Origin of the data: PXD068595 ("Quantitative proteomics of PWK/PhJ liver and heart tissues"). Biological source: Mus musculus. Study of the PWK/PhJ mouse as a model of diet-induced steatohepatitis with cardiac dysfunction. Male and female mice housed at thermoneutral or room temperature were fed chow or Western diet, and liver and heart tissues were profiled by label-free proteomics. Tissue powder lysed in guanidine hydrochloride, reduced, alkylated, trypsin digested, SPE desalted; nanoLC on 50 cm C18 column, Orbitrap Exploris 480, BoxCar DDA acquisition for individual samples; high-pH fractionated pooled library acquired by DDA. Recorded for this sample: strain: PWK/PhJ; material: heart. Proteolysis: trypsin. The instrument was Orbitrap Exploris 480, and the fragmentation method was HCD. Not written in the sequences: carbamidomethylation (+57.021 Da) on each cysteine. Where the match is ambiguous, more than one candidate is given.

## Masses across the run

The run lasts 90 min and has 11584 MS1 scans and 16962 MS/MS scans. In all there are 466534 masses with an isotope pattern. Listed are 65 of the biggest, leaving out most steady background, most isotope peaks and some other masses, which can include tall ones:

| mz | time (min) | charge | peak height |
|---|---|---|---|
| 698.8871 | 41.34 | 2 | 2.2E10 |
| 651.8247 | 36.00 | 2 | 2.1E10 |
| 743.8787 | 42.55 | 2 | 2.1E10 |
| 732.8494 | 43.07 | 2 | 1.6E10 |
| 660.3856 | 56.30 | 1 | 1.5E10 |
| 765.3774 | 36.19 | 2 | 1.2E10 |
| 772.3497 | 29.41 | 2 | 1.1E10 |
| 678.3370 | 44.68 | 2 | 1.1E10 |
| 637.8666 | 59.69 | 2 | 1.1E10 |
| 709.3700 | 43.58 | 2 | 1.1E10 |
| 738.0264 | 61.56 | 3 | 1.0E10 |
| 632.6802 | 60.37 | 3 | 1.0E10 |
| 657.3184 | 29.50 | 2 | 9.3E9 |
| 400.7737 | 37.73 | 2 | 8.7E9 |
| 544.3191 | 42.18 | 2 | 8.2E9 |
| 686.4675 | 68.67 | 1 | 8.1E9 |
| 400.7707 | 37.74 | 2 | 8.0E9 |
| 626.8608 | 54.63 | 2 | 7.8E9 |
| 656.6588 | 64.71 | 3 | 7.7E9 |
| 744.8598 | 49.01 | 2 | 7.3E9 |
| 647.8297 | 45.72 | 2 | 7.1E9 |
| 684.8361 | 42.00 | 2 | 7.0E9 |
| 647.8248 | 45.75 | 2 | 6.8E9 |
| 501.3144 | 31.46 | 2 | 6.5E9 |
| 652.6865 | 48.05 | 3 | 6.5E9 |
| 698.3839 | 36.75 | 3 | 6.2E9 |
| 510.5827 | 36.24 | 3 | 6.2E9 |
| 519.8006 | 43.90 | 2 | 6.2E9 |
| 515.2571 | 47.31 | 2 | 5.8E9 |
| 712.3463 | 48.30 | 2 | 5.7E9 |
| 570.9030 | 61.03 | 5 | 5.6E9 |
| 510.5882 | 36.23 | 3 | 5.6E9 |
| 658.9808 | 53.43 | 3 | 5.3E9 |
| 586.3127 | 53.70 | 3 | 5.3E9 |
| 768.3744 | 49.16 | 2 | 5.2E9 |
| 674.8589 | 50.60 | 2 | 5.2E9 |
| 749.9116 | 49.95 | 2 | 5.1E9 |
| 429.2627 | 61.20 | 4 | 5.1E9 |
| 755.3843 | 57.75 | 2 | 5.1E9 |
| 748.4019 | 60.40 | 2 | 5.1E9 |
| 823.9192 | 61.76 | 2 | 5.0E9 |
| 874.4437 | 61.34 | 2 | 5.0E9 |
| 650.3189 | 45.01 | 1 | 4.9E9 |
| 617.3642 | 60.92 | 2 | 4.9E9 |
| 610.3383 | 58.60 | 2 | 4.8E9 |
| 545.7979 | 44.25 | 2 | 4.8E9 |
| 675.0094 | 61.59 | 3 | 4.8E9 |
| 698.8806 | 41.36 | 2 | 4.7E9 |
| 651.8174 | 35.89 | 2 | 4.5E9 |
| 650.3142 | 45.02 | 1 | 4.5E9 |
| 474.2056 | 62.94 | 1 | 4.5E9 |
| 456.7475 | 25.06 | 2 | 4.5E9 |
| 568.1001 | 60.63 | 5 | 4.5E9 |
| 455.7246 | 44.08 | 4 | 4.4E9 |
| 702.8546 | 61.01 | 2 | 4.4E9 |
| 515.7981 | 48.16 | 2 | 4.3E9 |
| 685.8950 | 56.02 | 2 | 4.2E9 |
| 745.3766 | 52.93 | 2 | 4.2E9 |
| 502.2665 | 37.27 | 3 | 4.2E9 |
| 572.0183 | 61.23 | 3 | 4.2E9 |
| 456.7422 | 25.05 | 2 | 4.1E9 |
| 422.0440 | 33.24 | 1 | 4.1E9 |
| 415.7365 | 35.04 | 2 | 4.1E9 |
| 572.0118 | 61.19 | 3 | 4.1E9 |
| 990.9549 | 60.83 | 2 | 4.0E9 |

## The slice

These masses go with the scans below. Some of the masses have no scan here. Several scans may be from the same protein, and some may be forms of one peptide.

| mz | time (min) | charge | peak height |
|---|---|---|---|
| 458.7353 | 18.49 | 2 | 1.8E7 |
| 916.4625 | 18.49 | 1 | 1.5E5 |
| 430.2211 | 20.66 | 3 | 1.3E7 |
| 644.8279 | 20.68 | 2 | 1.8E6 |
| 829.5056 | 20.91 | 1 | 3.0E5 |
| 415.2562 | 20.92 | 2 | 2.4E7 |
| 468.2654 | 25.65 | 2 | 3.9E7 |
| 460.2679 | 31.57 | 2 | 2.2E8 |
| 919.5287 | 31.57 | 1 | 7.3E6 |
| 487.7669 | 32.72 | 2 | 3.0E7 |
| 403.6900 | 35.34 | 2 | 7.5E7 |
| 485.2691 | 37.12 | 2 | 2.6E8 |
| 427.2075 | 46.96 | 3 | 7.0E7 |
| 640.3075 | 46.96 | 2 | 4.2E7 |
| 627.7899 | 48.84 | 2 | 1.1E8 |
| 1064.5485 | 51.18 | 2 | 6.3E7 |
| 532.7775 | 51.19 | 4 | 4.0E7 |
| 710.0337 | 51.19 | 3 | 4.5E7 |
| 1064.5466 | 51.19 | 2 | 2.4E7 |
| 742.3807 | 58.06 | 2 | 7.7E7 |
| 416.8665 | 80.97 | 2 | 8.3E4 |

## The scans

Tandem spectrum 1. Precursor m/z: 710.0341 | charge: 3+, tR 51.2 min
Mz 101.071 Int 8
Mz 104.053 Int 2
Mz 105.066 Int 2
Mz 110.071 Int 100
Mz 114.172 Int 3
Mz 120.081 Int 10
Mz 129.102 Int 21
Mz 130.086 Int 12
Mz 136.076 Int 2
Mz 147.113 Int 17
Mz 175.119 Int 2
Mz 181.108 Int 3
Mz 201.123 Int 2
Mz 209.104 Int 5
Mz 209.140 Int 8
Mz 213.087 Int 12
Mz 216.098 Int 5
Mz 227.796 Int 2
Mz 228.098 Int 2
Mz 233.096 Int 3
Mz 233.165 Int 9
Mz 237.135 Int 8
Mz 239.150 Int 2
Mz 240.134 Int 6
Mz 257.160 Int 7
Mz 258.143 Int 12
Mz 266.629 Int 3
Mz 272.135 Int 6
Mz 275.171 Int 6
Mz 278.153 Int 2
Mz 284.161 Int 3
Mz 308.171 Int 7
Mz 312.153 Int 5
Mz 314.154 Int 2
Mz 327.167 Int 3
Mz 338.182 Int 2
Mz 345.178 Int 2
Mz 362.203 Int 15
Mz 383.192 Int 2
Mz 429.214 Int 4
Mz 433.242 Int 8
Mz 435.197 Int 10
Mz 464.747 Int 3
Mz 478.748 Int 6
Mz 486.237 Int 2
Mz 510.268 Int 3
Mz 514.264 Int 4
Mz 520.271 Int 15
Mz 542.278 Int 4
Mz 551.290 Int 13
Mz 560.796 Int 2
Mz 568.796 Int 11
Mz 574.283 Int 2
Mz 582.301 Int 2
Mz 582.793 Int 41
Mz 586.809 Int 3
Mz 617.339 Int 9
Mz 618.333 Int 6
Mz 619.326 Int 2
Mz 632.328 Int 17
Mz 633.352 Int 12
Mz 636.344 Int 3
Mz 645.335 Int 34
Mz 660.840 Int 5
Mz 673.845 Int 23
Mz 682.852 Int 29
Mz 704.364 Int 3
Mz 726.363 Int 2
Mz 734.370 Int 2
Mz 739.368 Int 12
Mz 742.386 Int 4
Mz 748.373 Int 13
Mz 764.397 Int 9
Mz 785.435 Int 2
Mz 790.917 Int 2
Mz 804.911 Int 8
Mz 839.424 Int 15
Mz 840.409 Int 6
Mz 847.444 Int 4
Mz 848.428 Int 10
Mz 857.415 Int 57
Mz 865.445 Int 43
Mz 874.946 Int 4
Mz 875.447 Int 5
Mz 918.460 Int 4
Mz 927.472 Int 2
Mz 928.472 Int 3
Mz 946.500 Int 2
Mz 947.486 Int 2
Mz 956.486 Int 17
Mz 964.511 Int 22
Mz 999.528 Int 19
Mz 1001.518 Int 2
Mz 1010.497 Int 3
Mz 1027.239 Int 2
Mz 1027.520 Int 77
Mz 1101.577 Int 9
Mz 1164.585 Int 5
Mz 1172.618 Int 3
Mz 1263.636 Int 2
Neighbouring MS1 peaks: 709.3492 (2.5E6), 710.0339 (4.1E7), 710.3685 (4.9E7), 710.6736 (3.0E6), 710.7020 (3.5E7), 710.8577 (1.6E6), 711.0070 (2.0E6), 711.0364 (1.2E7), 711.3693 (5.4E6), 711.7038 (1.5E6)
Shortlist:
#1 RDYPLPDVAHVTMLSASQK 99%
From: Cytochrome c oxidase subunit 4 isoform 1, mitochondrial (Cox4i1, P19783)
Annotated peaks:
y1: 147.113
y2: 275.171
y3: 362.203
y4: 433.242
y5: 520.271
y6: 633.352
y7: 764.397
y8: 865.445
y9: 964.511
y10: 1101.577
y10²⁺: 551.290
y11: 1172.618
y11²⁺: 586.809
y12²⁺: 636.344
y16²⁺: 847.444
b2: 272.135
b3: 435.197
b4²⁺: 266.629
b5: 645.335
b6: 742.386
b7: 857.415
b7²⁺: 429.214
b8: 956.486
b8²⁺: 478.748
b9: 1027.520
b9²⁺: 514.264
b10: 1164.585
b10²⁺: 582.793
b11: 1263.636
b11²⁺: 632.328
b12²⁺: 682.852
b13²⁺: 748.373
b14²⁺: 804.911
b15²⁺: 848.428
b17²⁺: 927.472
y1-H2O: 129.102
y1-NH3: 130.086
y2-H2O: 257.160
y2-NH3: 258.143
y3-NH3: 345.178
y6-H2O²⁺: 308.171
y9-H2O: 946.500
y9-NH3: 947.486
y10-H2O²⁺: 542.278
b9-NH3: 1010.497
b10-NH3²⁺: 574.283
b12-H2O²⁺: 673.845
b13-H2O²⁺: 739.368
b15-H2O²⁺: 839.424
b16-H2O²⁺: 874.946
b16-NH3²⁺: 875.447
b17-H2O²⁺: 918.460
a5: 617.339
a9: 999.528
parent-NH3³⁺: 704.364
int AH-CO: 181.108
int VT: 201.123
int AH: 209.104
int HV-CO: 209.140
int PD: 213.087
int SQ: 216.098
int TM: 233.096
int HV: 237.135
int PDV: 312.153
int HVT: 338.182
int PDVA: 383.192
Imm-Q: 101.071
Imm-M: 104.053
Imm-H: 110.071
Imm-Y: 136.076

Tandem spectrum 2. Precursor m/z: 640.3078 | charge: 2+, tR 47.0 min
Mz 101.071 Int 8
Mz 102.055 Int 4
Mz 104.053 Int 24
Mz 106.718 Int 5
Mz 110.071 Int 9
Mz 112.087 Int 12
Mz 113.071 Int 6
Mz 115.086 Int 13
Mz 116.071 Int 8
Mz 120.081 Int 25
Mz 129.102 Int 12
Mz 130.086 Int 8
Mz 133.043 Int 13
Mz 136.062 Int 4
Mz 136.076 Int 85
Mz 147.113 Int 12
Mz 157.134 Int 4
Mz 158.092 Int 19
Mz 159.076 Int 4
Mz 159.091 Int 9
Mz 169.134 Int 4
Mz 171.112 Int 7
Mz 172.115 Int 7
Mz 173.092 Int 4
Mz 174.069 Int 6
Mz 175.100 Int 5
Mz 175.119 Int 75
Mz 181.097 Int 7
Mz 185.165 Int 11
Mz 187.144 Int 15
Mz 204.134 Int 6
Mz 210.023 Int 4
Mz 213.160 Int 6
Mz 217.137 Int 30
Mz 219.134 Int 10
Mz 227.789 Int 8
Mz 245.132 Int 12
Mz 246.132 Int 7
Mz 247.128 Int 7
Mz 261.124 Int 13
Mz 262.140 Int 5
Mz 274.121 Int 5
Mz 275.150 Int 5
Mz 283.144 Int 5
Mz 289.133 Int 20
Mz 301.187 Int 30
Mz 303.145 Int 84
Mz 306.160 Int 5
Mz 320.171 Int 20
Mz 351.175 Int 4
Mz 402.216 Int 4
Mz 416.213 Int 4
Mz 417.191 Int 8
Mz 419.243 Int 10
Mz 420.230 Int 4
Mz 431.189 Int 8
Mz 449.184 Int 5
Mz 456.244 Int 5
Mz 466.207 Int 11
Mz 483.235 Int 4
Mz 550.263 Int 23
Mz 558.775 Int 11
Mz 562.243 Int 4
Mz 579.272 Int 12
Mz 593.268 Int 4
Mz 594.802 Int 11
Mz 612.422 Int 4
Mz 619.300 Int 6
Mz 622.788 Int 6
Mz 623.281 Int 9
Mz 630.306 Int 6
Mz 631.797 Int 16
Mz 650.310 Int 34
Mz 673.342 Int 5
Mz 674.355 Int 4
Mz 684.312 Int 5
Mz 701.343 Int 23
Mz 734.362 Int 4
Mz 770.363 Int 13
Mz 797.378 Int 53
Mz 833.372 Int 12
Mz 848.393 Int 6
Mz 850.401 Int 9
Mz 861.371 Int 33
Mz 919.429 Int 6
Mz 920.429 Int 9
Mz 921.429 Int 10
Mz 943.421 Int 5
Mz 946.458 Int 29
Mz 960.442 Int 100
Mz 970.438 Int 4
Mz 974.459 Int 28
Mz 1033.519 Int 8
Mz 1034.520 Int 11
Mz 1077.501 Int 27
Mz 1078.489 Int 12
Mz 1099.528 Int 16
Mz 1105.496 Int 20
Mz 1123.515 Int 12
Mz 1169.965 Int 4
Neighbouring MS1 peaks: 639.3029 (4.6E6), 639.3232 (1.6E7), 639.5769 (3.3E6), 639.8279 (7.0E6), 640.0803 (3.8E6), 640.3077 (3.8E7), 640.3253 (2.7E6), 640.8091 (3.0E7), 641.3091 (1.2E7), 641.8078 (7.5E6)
Shortlist:
#1 YRYFACLMR 99%
From: NADH dehydrogenase [ubiquinone] 1 beta subcomplex subunit 9 (Ndufb9, Q9CQJ8)
Annotated peaks:
y1: 175.119
y2: 306.160
y3: 419.243
y4: 579.272
y5: 650.310
y6: 797.378
y7: 960.442
y8²⁺: 558.775
b2: 320.171
b3: 483.235
b4: 630.306
b5: 701.343
b5²⁺: 351.175
b6: 861.371
b6²⁺: 431.189
b7: 974.459
b8: 1105.496
y1-NH3: 158.092
y2-NH3: 289.133
y3-NH3: 402.216
y4-NH3: 562.243
y7-NH3: 943.421
y8-NH3²⁺: 550.263
b2-NH3: 303.145
b3-NH3: 466.207
b5-NH3: 684.312
a5: 673.342
a6: 833.372
a7: 946.458
a8: 1077.501
parent-NH3²⁺: 631.797
int LM-CO: 217.137
int LM: 245.132
int CL: 274.121
Imm-M: 104.053
Imm-R-NH3: 112.087
Imm-F: 120.081
Imm-C(cam): 133.043
Imm-Y: 136.076

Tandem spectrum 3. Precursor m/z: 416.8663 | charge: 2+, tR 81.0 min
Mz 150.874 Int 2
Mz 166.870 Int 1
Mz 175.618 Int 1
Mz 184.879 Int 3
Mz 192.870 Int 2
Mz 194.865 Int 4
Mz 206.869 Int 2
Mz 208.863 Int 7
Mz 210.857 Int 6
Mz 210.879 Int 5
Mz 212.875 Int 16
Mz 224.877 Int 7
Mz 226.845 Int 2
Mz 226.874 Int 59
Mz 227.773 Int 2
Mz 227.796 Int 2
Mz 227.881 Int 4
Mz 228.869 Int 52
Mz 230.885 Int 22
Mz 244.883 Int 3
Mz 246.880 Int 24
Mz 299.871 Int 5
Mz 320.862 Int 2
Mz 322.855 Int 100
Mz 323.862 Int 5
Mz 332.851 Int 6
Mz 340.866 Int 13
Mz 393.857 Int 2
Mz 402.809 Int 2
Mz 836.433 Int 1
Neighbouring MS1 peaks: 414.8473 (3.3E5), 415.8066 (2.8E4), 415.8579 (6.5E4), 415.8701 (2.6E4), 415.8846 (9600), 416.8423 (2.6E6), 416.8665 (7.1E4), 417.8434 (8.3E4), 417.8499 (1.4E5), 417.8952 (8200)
Shortlist: not identified

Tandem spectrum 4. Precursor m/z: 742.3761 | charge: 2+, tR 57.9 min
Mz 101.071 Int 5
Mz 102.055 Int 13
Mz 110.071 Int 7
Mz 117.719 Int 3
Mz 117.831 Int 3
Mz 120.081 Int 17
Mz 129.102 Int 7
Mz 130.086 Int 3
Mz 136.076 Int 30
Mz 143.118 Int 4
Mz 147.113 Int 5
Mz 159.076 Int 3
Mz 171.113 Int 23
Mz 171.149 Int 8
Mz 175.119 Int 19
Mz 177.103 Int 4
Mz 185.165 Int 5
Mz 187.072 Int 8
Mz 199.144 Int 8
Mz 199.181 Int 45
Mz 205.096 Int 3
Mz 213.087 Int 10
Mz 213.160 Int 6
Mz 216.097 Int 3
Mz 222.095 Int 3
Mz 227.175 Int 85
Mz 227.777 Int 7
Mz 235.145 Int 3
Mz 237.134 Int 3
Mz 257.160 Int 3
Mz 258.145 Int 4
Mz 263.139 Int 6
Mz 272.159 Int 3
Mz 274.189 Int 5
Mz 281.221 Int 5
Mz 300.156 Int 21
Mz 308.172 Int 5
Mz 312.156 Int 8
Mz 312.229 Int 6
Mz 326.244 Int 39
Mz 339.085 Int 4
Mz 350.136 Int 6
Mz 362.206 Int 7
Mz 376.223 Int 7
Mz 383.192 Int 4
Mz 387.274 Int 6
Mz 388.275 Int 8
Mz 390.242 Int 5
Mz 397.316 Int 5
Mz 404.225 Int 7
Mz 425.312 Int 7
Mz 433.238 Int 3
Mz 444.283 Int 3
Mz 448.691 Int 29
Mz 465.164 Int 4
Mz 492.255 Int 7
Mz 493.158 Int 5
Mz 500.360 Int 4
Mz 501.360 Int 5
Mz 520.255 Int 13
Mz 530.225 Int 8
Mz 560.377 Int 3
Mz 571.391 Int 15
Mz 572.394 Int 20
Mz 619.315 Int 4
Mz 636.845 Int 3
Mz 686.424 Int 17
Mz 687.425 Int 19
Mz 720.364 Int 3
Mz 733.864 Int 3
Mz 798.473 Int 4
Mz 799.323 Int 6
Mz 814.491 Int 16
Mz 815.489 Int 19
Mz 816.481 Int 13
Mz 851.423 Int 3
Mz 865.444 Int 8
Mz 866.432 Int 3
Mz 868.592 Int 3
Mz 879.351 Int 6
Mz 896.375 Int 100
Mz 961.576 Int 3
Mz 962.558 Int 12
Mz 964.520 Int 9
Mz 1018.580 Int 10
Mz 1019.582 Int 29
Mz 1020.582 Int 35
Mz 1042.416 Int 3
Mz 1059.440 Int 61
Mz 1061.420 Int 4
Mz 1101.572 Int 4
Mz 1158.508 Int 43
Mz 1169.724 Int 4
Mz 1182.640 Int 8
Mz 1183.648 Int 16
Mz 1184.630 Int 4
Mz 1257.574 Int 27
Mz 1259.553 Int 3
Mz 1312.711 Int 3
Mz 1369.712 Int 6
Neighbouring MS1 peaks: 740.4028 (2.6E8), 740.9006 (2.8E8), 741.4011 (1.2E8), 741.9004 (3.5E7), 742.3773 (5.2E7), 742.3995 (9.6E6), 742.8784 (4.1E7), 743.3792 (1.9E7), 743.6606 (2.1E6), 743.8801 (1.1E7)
Compared with scan 1, the neutral mass is about 644.34 Da lighter. Recurring here: scan 1's y1, y3, y4, y8, y9 and y10. Moved by the same mass: that scan's b10 to 520.255 (b5 here).
Shortlist:
#1 PDVAHVTMLSASQK 80%
#2 something unlisted 20%
From: Cytochrome c oxidase subunit 4 isoform 1, mitochondrial (Cox4i1, P19783), if the peptide is right
Annotated peaks:
y1: 147.113
y3: 362.206
y4: 433.238
y8: 865.444
y9: 964.520
y10: 1101.572
b2: 213.087
b3: 312.156
b4: 383.192
b5: 520.255
b6: 619.315
b7: 720.364
b8: 851.423
y1-H2O: 129.102
y1-NH3: 130.086
y2-H2O: 257.160
y2-NH3: 258.145
a5: 492.255
parent-NH3²⁺: 733.864
Imm-Q: 101.071
Imm-H: 110.071

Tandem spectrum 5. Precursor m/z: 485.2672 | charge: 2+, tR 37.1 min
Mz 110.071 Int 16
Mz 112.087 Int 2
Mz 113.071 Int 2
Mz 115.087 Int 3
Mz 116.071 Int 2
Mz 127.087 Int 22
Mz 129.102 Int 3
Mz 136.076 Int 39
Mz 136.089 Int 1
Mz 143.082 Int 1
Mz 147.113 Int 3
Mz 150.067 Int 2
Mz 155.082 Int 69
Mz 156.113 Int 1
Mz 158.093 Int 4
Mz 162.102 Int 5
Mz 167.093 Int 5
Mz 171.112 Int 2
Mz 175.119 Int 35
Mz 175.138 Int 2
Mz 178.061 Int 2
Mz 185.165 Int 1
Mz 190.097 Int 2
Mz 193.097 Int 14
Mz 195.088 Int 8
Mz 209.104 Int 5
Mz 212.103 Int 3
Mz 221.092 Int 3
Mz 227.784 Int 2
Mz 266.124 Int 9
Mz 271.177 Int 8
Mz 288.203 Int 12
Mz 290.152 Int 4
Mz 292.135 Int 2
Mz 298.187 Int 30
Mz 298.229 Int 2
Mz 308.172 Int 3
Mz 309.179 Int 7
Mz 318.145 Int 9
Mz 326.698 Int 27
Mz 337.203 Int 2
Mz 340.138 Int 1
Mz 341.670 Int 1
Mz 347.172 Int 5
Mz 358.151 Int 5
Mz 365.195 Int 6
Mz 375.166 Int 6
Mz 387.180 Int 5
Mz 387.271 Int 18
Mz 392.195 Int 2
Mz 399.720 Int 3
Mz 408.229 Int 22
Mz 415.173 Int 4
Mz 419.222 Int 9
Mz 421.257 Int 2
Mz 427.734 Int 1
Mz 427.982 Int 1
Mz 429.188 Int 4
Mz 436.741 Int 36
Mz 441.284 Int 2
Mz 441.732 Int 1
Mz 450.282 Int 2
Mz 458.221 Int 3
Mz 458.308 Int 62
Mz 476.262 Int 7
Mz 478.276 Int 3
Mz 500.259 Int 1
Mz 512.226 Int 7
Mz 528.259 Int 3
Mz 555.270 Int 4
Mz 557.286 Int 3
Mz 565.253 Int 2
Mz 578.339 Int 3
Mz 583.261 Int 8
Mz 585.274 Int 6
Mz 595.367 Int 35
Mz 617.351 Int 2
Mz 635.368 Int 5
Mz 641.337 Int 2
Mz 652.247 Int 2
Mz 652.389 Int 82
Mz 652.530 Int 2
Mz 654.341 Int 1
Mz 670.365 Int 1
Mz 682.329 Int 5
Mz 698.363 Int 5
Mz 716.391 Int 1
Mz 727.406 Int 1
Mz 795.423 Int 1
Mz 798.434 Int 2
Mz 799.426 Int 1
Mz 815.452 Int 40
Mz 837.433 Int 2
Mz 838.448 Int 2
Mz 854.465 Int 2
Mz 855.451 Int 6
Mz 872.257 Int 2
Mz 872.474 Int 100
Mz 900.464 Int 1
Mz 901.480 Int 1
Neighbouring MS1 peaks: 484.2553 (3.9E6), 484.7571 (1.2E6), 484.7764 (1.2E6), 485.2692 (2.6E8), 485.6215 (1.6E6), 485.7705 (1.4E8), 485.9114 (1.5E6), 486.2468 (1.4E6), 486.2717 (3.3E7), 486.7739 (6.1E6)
Shortlist: unassigned

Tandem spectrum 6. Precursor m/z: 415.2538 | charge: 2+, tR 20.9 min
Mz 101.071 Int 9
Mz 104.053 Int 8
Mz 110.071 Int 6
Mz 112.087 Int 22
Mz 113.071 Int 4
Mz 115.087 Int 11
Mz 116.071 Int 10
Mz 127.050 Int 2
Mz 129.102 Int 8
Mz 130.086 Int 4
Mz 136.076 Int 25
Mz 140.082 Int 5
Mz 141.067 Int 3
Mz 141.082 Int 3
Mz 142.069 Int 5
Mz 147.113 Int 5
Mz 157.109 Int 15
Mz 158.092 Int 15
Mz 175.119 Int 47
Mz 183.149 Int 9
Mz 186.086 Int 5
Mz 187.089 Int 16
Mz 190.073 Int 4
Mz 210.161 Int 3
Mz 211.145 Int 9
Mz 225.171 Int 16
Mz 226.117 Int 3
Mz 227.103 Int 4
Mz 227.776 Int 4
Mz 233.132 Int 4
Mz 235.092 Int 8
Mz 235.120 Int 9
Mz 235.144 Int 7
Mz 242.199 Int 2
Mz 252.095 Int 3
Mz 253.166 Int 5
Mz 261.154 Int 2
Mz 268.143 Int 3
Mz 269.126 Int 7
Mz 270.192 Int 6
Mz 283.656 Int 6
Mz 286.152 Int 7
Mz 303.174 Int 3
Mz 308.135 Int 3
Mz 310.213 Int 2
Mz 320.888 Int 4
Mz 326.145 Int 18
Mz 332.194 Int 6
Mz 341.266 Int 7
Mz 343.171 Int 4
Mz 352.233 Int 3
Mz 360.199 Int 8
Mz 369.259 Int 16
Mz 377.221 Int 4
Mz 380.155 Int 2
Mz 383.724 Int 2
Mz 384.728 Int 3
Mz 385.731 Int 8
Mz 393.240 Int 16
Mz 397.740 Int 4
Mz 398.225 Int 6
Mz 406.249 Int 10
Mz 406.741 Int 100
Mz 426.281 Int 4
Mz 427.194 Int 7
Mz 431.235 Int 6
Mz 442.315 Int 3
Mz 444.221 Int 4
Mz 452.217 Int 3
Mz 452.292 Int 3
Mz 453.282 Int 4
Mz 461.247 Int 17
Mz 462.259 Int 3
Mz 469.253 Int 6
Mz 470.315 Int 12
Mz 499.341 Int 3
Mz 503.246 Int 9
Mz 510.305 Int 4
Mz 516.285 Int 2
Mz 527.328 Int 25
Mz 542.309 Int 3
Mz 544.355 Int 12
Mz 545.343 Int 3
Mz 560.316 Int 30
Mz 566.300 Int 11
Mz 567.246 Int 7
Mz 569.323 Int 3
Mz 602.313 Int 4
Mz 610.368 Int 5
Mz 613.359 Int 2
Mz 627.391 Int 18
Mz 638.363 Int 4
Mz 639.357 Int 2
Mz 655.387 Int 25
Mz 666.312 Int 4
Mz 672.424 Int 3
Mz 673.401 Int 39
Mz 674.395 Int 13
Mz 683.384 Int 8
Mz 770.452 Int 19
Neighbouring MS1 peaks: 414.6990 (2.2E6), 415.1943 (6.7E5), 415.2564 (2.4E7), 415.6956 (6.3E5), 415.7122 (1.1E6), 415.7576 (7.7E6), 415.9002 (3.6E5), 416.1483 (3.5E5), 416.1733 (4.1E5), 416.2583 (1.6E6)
Shortlist:
#1 RLVTGQR 99%
From: Laminin subunit beta-1 (Lamb1, P02469)
Annotated peaks:
y1: 175.119
y2: 303.174
y3: 360.199
y4: 461.247
y5: 560.316
y6: 673.401
b2: 270.192
b3: 369.259
b4: 470.315
b5: 527.328
b6: 655.387
y1-H2O: 157.109
y1-NH3: 158.092
y2-NH3: 286.152
y3-NH3: 343.171
y4-NH3: 444.221
y5-H2O: 542.309
b2-NH3: 253.166
b3-NH3: 352.233
b4-H2O: 452.292
b4-NH3: 453.282
b5-NH3: 510.305
b6-NH3: 638.363
a2: 242.199
a3: 341.266
a4: 442.315
a6: 627.391
parent-H2O²⁺: 406.249
parent-NH3²⁺: 406.741
int GQ: 186.086
Imm-Q: 101.071
Imm-R-NH3: 112.087

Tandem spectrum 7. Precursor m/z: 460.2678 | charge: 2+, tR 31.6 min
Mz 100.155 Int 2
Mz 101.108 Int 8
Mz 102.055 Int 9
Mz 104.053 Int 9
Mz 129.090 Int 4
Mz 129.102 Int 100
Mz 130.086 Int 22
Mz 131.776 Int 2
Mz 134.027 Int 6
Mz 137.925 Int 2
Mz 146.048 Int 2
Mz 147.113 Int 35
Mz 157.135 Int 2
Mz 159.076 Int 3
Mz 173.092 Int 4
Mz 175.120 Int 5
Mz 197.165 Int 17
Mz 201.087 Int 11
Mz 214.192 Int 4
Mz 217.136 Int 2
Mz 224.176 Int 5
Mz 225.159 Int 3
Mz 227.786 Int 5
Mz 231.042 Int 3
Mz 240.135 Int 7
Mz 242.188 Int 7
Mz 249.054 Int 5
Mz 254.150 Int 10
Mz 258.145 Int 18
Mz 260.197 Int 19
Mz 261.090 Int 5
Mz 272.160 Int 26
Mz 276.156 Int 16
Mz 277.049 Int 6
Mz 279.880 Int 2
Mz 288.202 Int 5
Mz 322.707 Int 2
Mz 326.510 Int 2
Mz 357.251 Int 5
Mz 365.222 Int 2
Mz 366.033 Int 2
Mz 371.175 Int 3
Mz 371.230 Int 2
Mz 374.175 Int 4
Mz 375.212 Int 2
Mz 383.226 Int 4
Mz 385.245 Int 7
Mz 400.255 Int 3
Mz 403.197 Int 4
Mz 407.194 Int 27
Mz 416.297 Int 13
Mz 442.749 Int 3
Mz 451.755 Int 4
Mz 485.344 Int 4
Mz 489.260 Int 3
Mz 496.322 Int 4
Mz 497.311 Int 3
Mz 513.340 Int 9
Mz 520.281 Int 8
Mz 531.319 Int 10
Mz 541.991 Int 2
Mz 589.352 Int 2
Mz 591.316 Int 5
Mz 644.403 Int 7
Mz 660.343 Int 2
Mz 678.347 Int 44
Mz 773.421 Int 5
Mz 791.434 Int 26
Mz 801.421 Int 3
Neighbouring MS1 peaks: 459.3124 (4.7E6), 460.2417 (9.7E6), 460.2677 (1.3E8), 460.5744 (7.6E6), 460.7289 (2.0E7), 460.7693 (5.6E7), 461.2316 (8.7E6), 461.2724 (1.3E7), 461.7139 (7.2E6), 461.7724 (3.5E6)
Shortlist:
#1 KLSAIMEK 99%
From: Adenylate kinase isoenzyme 1 (Ak1, Q9R0Y5)
Annotated peaks:
y1: 147.113
y2: 276.156
y3: 407.194
y4: 520.281
y5: 591.316
y6: 678.347
y7: 791.434
b2: 242.188
b4: 400.255
b5: 513.340
b7: 773.421
y1-H2O: 129.102
y1-NH3: 130.086
y2-H2O: 258.145
y6-H2O: 660.343
b2-H2O: 224.176
b2-NH3: 225.159
b4-NH3: 383.226
a1: 101.108
a2: 214.192
a5: 485.344
parent-NH3²⁺: 451.755
int SA: 159.076
int LSA-H2O: 254.150
int ME: 261.090
int LSA: 272.160
int IME: 374.175
int LSAI: 385.245
Imm-E: 102.055
Imm-M: 104.053

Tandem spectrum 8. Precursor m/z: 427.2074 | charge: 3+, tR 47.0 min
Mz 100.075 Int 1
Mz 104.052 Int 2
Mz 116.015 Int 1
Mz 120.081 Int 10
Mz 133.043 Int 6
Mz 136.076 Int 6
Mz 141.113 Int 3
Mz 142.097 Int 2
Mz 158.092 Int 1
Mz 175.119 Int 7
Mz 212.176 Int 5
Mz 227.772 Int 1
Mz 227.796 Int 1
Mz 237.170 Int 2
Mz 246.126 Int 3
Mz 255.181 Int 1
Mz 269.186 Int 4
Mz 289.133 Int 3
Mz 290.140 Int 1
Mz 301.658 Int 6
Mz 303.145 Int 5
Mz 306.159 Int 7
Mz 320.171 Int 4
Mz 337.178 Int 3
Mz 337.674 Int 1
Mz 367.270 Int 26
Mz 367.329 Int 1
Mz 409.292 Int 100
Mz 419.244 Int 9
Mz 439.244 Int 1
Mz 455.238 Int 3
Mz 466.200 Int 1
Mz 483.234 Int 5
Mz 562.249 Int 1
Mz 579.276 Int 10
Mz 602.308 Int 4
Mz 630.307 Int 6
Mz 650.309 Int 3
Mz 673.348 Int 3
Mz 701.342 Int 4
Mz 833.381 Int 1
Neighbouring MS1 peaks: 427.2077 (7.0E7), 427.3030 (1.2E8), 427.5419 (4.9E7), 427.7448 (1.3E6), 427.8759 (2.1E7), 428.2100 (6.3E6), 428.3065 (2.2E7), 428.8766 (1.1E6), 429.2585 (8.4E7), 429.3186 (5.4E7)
Same neutral mass as scan 2, in a different charge state and at about the same time. Shared peaks include scan 2's b3, b4, b5, y1, y2, y3, y4 and y5.
Shortlist:
#1 YRYFACLMR 99%
From: NADH dehydrogenase [ubiquinone] 1 beta subcomplex subunit 9 (Ndufb9, Q9CQJ8)
Annotated peaks:
y1: 175.119
y2: 306.159
y3: 419.244
y4: 579.276
y4²⁺: 290.140
y5: 650.309
b2: 320.171
b3: 483.234
b4: 630.307
b5: 701.342
y1-NH3: 158.092
y2-NH3: 289.133
y4-NH3: 562.249
b2-NH3: 303.145
a3: 455.238
a4: 602.308
a5: 673.348
Imm-M: 104.052
Imm-F: 120.081
Imm-C(cam): 133.043
Imm-Y: 136.076

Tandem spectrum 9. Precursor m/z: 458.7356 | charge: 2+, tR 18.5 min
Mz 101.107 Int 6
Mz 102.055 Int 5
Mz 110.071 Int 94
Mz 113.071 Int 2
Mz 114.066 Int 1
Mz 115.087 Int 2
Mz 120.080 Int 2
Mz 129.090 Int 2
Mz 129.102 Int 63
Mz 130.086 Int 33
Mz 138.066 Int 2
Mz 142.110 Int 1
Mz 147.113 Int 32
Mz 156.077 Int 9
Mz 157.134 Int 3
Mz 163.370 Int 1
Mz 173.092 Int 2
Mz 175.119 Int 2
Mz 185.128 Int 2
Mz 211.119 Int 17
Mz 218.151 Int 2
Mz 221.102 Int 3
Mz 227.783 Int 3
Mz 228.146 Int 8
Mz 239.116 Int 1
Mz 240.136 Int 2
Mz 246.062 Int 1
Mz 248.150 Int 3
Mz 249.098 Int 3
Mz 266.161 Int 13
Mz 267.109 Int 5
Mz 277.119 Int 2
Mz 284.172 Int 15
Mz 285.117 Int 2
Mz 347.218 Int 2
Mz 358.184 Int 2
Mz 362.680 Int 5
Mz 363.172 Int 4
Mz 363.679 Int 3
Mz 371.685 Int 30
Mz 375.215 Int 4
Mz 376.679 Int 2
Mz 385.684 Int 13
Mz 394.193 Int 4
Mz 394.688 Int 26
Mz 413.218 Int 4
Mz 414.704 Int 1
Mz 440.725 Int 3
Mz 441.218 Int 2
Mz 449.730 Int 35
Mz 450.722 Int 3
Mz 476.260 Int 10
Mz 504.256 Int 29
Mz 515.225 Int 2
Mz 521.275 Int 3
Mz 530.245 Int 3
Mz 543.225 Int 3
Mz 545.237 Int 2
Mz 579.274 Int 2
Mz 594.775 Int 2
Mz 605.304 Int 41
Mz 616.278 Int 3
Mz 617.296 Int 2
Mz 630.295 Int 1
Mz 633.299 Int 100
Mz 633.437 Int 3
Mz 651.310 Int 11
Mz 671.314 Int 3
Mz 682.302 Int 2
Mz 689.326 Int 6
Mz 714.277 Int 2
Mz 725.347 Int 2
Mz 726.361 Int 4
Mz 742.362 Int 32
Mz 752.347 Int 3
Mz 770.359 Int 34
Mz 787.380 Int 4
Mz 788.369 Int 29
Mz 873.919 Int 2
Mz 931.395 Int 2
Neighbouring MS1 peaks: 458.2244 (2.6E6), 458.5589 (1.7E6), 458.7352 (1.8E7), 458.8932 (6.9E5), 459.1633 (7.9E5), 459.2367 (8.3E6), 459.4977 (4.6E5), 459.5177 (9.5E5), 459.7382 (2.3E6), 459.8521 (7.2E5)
Shortlist:
#1 ARFEEHK 99%
From: NADH dehydrogenase [ubiquinone] 1 beta subcomplex subunit 9 (Ndufb9, Q9CQJ8)
Annotated peaks:
y1: 147.113
y2: 284.172
y3: 413.218
y5: 689.326
b2: 228.146
b3: 375.215
b4: 504.256
b5: 633.299
b6: 770.359
b6²⁺: 385.684
y1-H2O: 129.102
y1-NH3: 130.086
y2-H2O: 266.161
y5-H2O: 671.314
y6-NH3²⁺: 414.704
b2-NH3: 211.119
b3-NH3: 358.184
b5-NH3: 616.278
b6-H2O: 752.347
b6-H2O²⁺: 376.679
a3: 347.218
a4: 476.260
a5: 605.304
a6: 742.362
parent-H2O²⁺: 449.730
int EH-CO: 239.116
int EH-H2O: 249.098
int EH: 267.109
int FE: 277.119
int FEEH: 543.225
Imm-K: 101.107
Imm-E: 102.055
Imm-H: 110.071
Imm-F: 120.080

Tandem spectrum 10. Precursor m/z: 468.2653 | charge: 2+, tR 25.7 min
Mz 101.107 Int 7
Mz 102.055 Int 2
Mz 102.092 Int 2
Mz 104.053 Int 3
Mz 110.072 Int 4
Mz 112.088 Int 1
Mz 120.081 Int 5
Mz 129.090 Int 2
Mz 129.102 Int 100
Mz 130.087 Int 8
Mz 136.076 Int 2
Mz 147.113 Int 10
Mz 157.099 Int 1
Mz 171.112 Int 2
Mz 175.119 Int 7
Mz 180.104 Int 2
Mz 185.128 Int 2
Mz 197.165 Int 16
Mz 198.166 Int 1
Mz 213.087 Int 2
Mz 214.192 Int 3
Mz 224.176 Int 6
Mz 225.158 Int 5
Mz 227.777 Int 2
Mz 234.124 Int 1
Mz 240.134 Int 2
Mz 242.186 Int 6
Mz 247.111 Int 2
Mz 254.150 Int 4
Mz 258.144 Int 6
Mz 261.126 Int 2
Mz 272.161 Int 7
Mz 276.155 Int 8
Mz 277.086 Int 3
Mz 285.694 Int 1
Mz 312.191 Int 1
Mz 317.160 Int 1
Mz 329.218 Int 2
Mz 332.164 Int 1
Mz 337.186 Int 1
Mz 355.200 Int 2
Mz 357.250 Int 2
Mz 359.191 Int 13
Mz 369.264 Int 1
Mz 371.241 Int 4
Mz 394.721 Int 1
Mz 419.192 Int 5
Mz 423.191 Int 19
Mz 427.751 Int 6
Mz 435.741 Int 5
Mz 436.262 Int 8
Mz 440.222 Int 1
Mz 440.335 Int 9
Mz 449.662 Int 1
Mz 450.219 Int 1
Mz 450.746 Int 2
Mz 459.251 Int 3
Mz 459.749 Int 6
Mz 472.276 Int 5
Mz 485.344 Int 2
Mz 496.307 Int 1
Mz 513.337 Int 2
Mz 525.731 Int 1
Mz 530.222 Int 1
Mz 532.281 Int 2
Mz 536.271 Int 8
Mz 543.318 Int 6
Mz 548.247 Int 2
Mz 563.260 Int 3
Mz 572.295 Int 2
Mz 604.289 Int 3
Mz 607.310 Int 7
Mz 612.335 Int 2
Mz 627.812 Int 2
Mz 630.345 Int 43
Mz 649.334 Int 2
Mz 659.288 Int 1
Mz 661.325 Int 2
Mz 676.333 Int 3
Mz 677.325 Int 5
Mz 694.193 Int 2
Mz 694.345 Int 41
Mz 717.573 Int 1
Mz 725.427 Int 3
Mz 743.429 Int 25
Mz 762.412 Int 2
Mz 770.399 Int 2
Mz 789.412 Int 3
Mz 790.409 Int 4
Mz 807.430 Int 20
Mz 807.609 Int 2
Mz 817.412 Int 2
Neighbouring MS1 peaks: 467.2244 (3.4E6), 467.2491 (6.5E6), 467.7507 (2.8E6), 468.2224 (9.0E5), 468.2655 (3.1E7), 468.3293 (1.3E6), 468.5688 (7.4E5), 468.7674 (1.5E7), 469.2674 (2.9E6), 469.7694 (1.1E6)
Compared with scan 7, this peptide measures about 16.00 Da heavier. The peaks in common include scan 7's b2, b5, y1 and y2. Moved by the same mass: scan 7's b7 to 789.412, y3 to 423.191, y4 to 536.271, y5 to 607.310, y6 to 694.345.
Shortlist:
#1 KLSAIM[Oxidation]EK 99%
From: Adenylate kinase isoenzyme 1 (Ak1, Q9R0Y5)
Annotated peaks:
y1: 147.113
y2: 276.155
y3: 423.191
y4: 536.271
y5: 607.310
y6: 694.345
y7: 807.430
b2: 242.186
b3: 329.218
b5: 513.337
b7: 789.412
y1-H2O: 129.102
y1-NH3: 130.087
y2-H2O: 258.144
y3-CH4SO: 359.191
y4-CH4SO: 472.276
y6-CH4SO: 630.345
y6-H2O: 676.333
y6-NH3: 677.325
y7-CH4SO: 743.429
y7-NH3: 790.409
b2-H2O: 224.176
b2-NH3: 225.158
b3-NH3: 312.191
b5-NH3: 496.307
a1: 101.107
a2: 214.192
a5: 485.344
parent-CH4SO²⁺: 436.262
parent-H2O²⁺: 459.251
parent-NH3²⁺: 459.749
int LSA-H2O: 254.150
int LSA: 272.161
int AIM[Oxidation]: 332.164
int SAIM[Oxidation]: 419.192
Imm-E: 102.055
Imm-M: 104.053

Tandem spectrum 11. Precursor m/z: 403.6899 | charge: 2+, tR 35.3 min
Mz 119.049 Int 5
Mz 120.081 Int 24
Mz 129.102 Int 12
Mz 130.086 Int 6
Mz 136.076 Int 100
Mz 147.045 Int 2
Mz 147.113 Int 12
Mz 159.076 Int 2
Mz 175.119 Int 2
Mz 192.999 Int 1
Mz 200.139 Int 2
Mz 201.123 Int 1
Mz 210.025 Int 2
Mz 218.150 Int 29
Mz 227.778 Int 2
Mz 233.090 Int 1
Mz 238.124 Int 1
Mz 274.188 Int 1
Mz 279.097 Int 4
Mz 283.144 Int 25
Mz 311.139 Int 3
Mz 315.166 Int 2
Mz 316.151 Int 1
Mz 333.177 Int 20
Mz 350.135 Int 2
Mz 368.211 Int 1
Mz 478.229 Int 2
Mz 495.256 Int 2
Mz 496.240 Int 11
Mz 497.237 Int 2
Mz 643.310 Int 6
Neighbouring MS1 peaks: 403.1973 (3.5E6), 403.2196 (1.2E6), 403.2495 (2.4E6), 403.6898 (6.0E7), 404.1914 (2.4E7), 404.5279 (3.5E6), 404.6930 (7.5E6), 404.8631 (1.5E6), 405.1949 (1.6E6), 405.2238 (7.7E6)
Shortlist: unassigned

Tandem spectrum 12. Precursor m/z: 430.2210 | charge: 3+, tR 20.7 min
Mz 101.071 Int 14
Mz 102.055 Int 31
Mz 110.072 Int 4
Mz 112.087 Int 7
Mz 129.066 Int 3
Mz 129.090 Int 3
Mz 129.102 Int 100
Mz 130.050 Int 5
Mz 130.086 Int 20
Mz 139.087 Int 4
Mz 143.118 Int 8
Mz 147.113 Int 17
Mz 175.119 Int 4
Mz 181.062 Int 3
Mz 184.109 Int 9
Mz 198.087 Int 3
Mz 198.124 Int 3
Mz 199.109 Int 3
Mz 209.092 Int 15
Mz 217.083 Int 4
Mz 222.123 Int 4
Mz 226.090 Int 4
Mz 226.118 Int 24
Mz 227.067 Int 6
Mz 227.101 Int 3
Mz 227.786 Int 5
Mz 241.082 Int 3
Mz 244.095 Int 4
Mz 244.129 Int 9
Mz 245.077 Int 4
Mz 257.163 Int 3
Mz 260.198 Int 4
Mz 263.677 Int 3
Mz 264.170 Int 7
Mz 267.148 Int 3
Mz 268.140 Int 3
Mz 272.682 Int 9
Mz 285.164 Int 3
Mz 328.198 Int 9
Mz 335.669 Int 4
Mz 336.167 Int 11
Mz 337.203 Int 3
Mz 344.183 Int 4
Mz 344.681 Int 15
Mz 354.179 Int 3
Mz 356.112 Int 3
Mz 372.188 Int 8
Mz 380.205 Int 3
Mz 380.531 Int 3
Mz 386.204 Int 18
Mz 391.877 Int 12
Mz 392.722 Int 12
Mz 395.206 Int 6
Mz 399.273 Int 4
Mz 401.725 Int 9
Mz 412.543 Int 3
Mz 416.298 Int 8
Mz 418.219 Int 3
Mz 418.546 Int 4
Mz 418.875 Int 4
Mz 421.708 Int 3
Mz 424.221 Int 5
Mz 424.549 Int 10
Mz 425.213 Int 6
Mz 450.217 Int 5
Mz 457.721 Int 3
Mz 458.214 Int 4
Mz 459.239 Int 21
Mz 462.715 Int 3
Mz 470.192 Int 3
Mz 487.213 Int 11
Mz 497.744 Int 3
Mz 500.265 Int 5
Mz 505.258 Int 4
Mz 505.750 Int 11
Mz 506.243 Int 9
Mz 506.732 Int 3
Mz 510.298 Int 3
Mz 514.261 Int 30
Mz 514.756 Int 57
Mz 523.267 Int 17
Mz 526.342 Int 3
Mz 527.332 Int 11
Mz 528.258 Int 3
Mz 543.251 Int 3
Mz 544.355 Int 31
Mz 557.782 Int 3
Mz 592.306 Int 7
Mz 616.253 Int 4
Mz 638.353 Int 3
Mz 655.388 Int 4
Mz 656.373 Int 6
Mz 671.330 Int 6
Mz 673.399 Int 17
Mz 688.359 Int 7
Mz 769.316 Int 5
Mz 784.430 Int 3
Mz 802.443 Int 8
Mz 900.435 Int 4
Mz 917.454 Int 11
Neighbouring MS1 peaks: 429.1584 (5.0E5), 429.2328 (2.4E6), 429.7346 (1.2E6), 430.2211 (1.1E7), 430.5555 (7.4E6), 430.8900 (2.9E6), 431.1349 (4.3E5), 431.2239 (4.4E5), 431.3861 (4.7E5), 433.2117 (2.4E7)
Shortlist:
#1 DKQDEEQRLK 99%
From: Calreticulin (Calr, P14211)
Annotated peaks:
y1: 147.113
y2: 260.198
y3: 416.298
y4: 544.355
y4²⁺: 272.682
y5: 673.399
y5²⁺: 337.203
y6: 802.443
y6²⁺: 401.725
y7²⁺: 459.239
y8²⁺: 523.267
y9³⁺: 391.877
b2: 244.129
b3: 372.188
b4: 487.213
b5: 616.253
y1-H2O: 129.102
y1-NH3: 130.086
y3-NH3: 399.273
y4-H2O: 526.342
y4-NH3: 527.332
y4-NH3²⁺: 264.170
y5-H2O: 655.388
y5-NH3: 656.373
y5-H2O²⁺: 328.198
y6-H2O: 784.430
y6-H2O²⁺: 392.722
y7-NH3: 900.435
y8-H2O²⁺: 514.261
y8-NH3²⁺: 514.756
b2-H2O: 226.118
b2-NH3: 227.101
b3-H2O: 354.179
b4-NH3: 470.192
parent-H2O³⁺: 424.221
parent-NH3³⁺: 424.549
int DE-CO: 217.083
int DE-H2O: 227.067
int QD: 244.095
int DE: 245.077
int EEQR: 543.251
Imm-Q: 101.071
Imm-E: 102.055
Imm-R-NH3: 112.087

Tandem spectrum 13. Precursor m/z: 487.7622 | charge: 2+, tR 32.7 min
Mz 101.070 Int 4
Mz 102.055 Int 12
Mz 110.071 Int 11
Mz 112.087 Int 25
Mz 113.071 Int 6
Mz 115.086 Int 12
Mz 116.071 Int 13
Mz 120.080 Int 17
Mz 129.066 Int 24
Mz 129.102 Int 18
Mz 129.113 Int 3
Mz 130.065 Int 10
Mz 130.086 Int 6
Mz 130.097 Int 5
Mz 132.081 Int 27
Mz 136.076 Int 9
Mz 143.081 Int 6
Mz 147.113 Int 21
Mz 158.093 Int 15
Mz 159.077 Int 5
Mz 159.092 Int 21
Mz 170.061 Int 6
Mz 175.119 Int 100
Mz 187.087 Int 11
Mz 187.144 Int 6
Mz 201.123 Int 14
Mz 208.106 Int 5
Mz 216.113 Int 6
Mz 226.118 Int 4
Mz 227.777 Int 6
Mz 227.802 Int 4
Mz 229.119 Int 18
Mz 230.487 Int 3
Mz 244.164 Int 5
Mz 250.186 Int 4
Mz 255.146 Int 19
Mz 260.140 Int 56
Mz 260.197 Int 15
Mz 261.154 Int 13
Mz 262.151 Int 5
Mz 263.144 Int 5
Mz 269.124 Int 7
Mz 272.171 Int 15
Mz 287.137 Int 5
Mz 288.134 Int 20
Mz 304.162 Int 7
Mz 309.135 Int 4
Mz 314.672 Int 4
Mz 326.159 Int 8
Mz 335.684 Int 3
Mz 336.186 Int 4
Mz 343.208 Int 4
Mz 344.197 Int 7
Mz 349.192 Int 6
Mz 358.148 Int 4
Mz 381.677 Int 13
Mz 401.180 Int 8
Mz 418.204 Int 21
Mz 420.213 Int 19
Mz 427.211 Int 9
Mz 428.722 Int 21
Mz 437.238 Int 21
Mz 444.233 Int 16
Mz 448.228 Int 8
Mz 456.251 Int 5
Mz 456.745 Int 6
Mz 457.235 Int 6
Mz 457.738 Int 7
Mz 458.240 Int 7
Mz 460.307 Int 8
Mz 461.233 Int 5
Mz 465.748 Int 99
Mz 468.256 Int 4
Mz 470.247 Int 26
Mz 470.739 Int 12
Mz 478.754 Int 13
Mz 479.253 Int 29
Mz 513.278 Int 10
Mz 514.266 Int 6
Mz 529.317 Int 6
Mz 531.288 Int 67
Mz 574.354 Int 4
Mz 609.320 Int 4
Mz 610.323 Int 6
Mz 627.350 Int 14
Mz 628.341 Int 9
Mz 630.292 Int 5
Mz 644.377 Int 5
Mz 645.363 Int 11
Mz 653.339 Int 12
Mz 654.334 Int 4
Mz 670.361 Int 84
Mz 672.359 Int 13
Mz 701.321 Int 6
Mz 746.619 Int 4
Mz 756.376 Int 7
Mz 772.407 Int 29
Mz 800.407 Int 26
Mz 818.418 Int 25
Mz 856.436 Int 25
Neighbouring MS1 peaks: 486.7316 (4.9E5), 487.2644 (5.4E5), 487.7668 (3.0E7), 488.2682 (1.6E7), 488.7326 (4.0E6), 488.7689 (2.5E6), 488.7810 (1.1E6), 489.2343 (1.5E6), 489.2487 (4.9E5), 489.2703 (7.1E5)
Shortlist:
#1 TWRLNER 99%
From: Phosphoglycerate mutase 2 (Pgam2, O70250) (or a close relative)
Annotated peaks:
y1: 175.119
y2: 304.162
y3: 418.204
y4: 531.288
y5²⁺: 344.197
y6²⁺: 437.238
b2: 288.134
b3: 444.233
b5²⁺: 336.186
b6: 800.407
y1-NH3: 158.093
y2-NH3: 287.137
y3-NH3: 401.180
y4-H2O: 513.278
y4-NH3: 514.266
y5-NH3: 670.361
y5-NH3²⁺: 335.684
y6-NH3: 856.436
y6-NH3²⁺: 428.722
b3-NH3: 427.211
b5-NH3: 654.334
a2: 260.140
a6: 772.407
parent-H2O²⁺: 478.754
parent-NH3²⁺: 479.253
Imm-E: 102.055
Imm-R-NH3: 112.087
Imm-R: 129.113
Imm-W: 159.092

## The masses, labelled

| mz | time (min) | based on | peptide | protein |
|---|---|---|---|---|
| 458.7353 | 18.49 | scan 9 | ARFEEHK | Ndufb9 |
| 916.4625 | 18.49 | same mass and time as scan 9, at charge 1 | ARFEEHK | Ndufb9 |
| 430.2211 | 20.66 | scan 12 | DKQDEEQRLK | Calr |
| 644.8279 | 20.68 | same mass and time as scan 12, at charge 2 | DKQDEEQRLK | Calr |
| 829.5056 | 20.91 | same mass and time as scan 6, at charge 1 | RLVTGQR | Lamb1 |
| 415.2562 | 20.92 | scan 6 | RLVTGQR | Lamb1 |
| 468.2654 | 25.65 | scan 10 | KLSAIM[Oxidation]EK | Ak1 |
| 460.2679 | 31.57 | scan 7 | KLSAIMEK | Ak1 |
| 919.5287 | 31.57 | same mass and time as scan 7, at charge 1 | KLSAIMEK | Ak1 |
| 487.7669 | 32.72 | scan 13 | TWRLNER | Pgam2 (or a close relative) |
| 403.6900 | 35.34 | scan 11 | unknown | - |
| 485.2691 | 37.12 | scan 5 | unknown | - |
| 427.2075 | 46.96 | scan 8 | YRYFACLMR | Ndufb9 |
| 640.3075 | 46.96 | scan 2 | YRYFACLMR | Ndufb9 |
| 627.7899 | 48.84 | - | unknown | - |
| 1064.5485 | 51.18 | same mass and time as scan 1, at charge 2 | RDYPLPDVAHVTMLSASQK | Cox4i1 |
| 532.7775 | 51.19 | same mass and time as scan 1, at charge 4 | RDYPLPDVAHVTMLSASQK | Cox4i1 |
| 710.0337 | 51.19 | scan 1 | RDYPLPDVAHVTMLSASQK | Cox4i1 |
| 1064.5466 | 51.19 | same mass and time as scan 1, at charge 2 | RDYPLPDVAHVTMLSASQK | Cox4i1 |
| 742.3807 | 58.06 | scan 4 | PDVAHVTMLSASQK (uncertain) | Cox4i1, if the peptide is right |
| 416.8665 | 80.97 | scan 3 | unknown | - |

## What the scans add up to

- Scans 2, 8 and 9: 2 peptides of NADH dehydrogenase [ubiquinone] 1 beta subcomplex subunit 9 (Ndufb9, Q9CQJ8). These scans cover residues 37-52 of its 179 residues.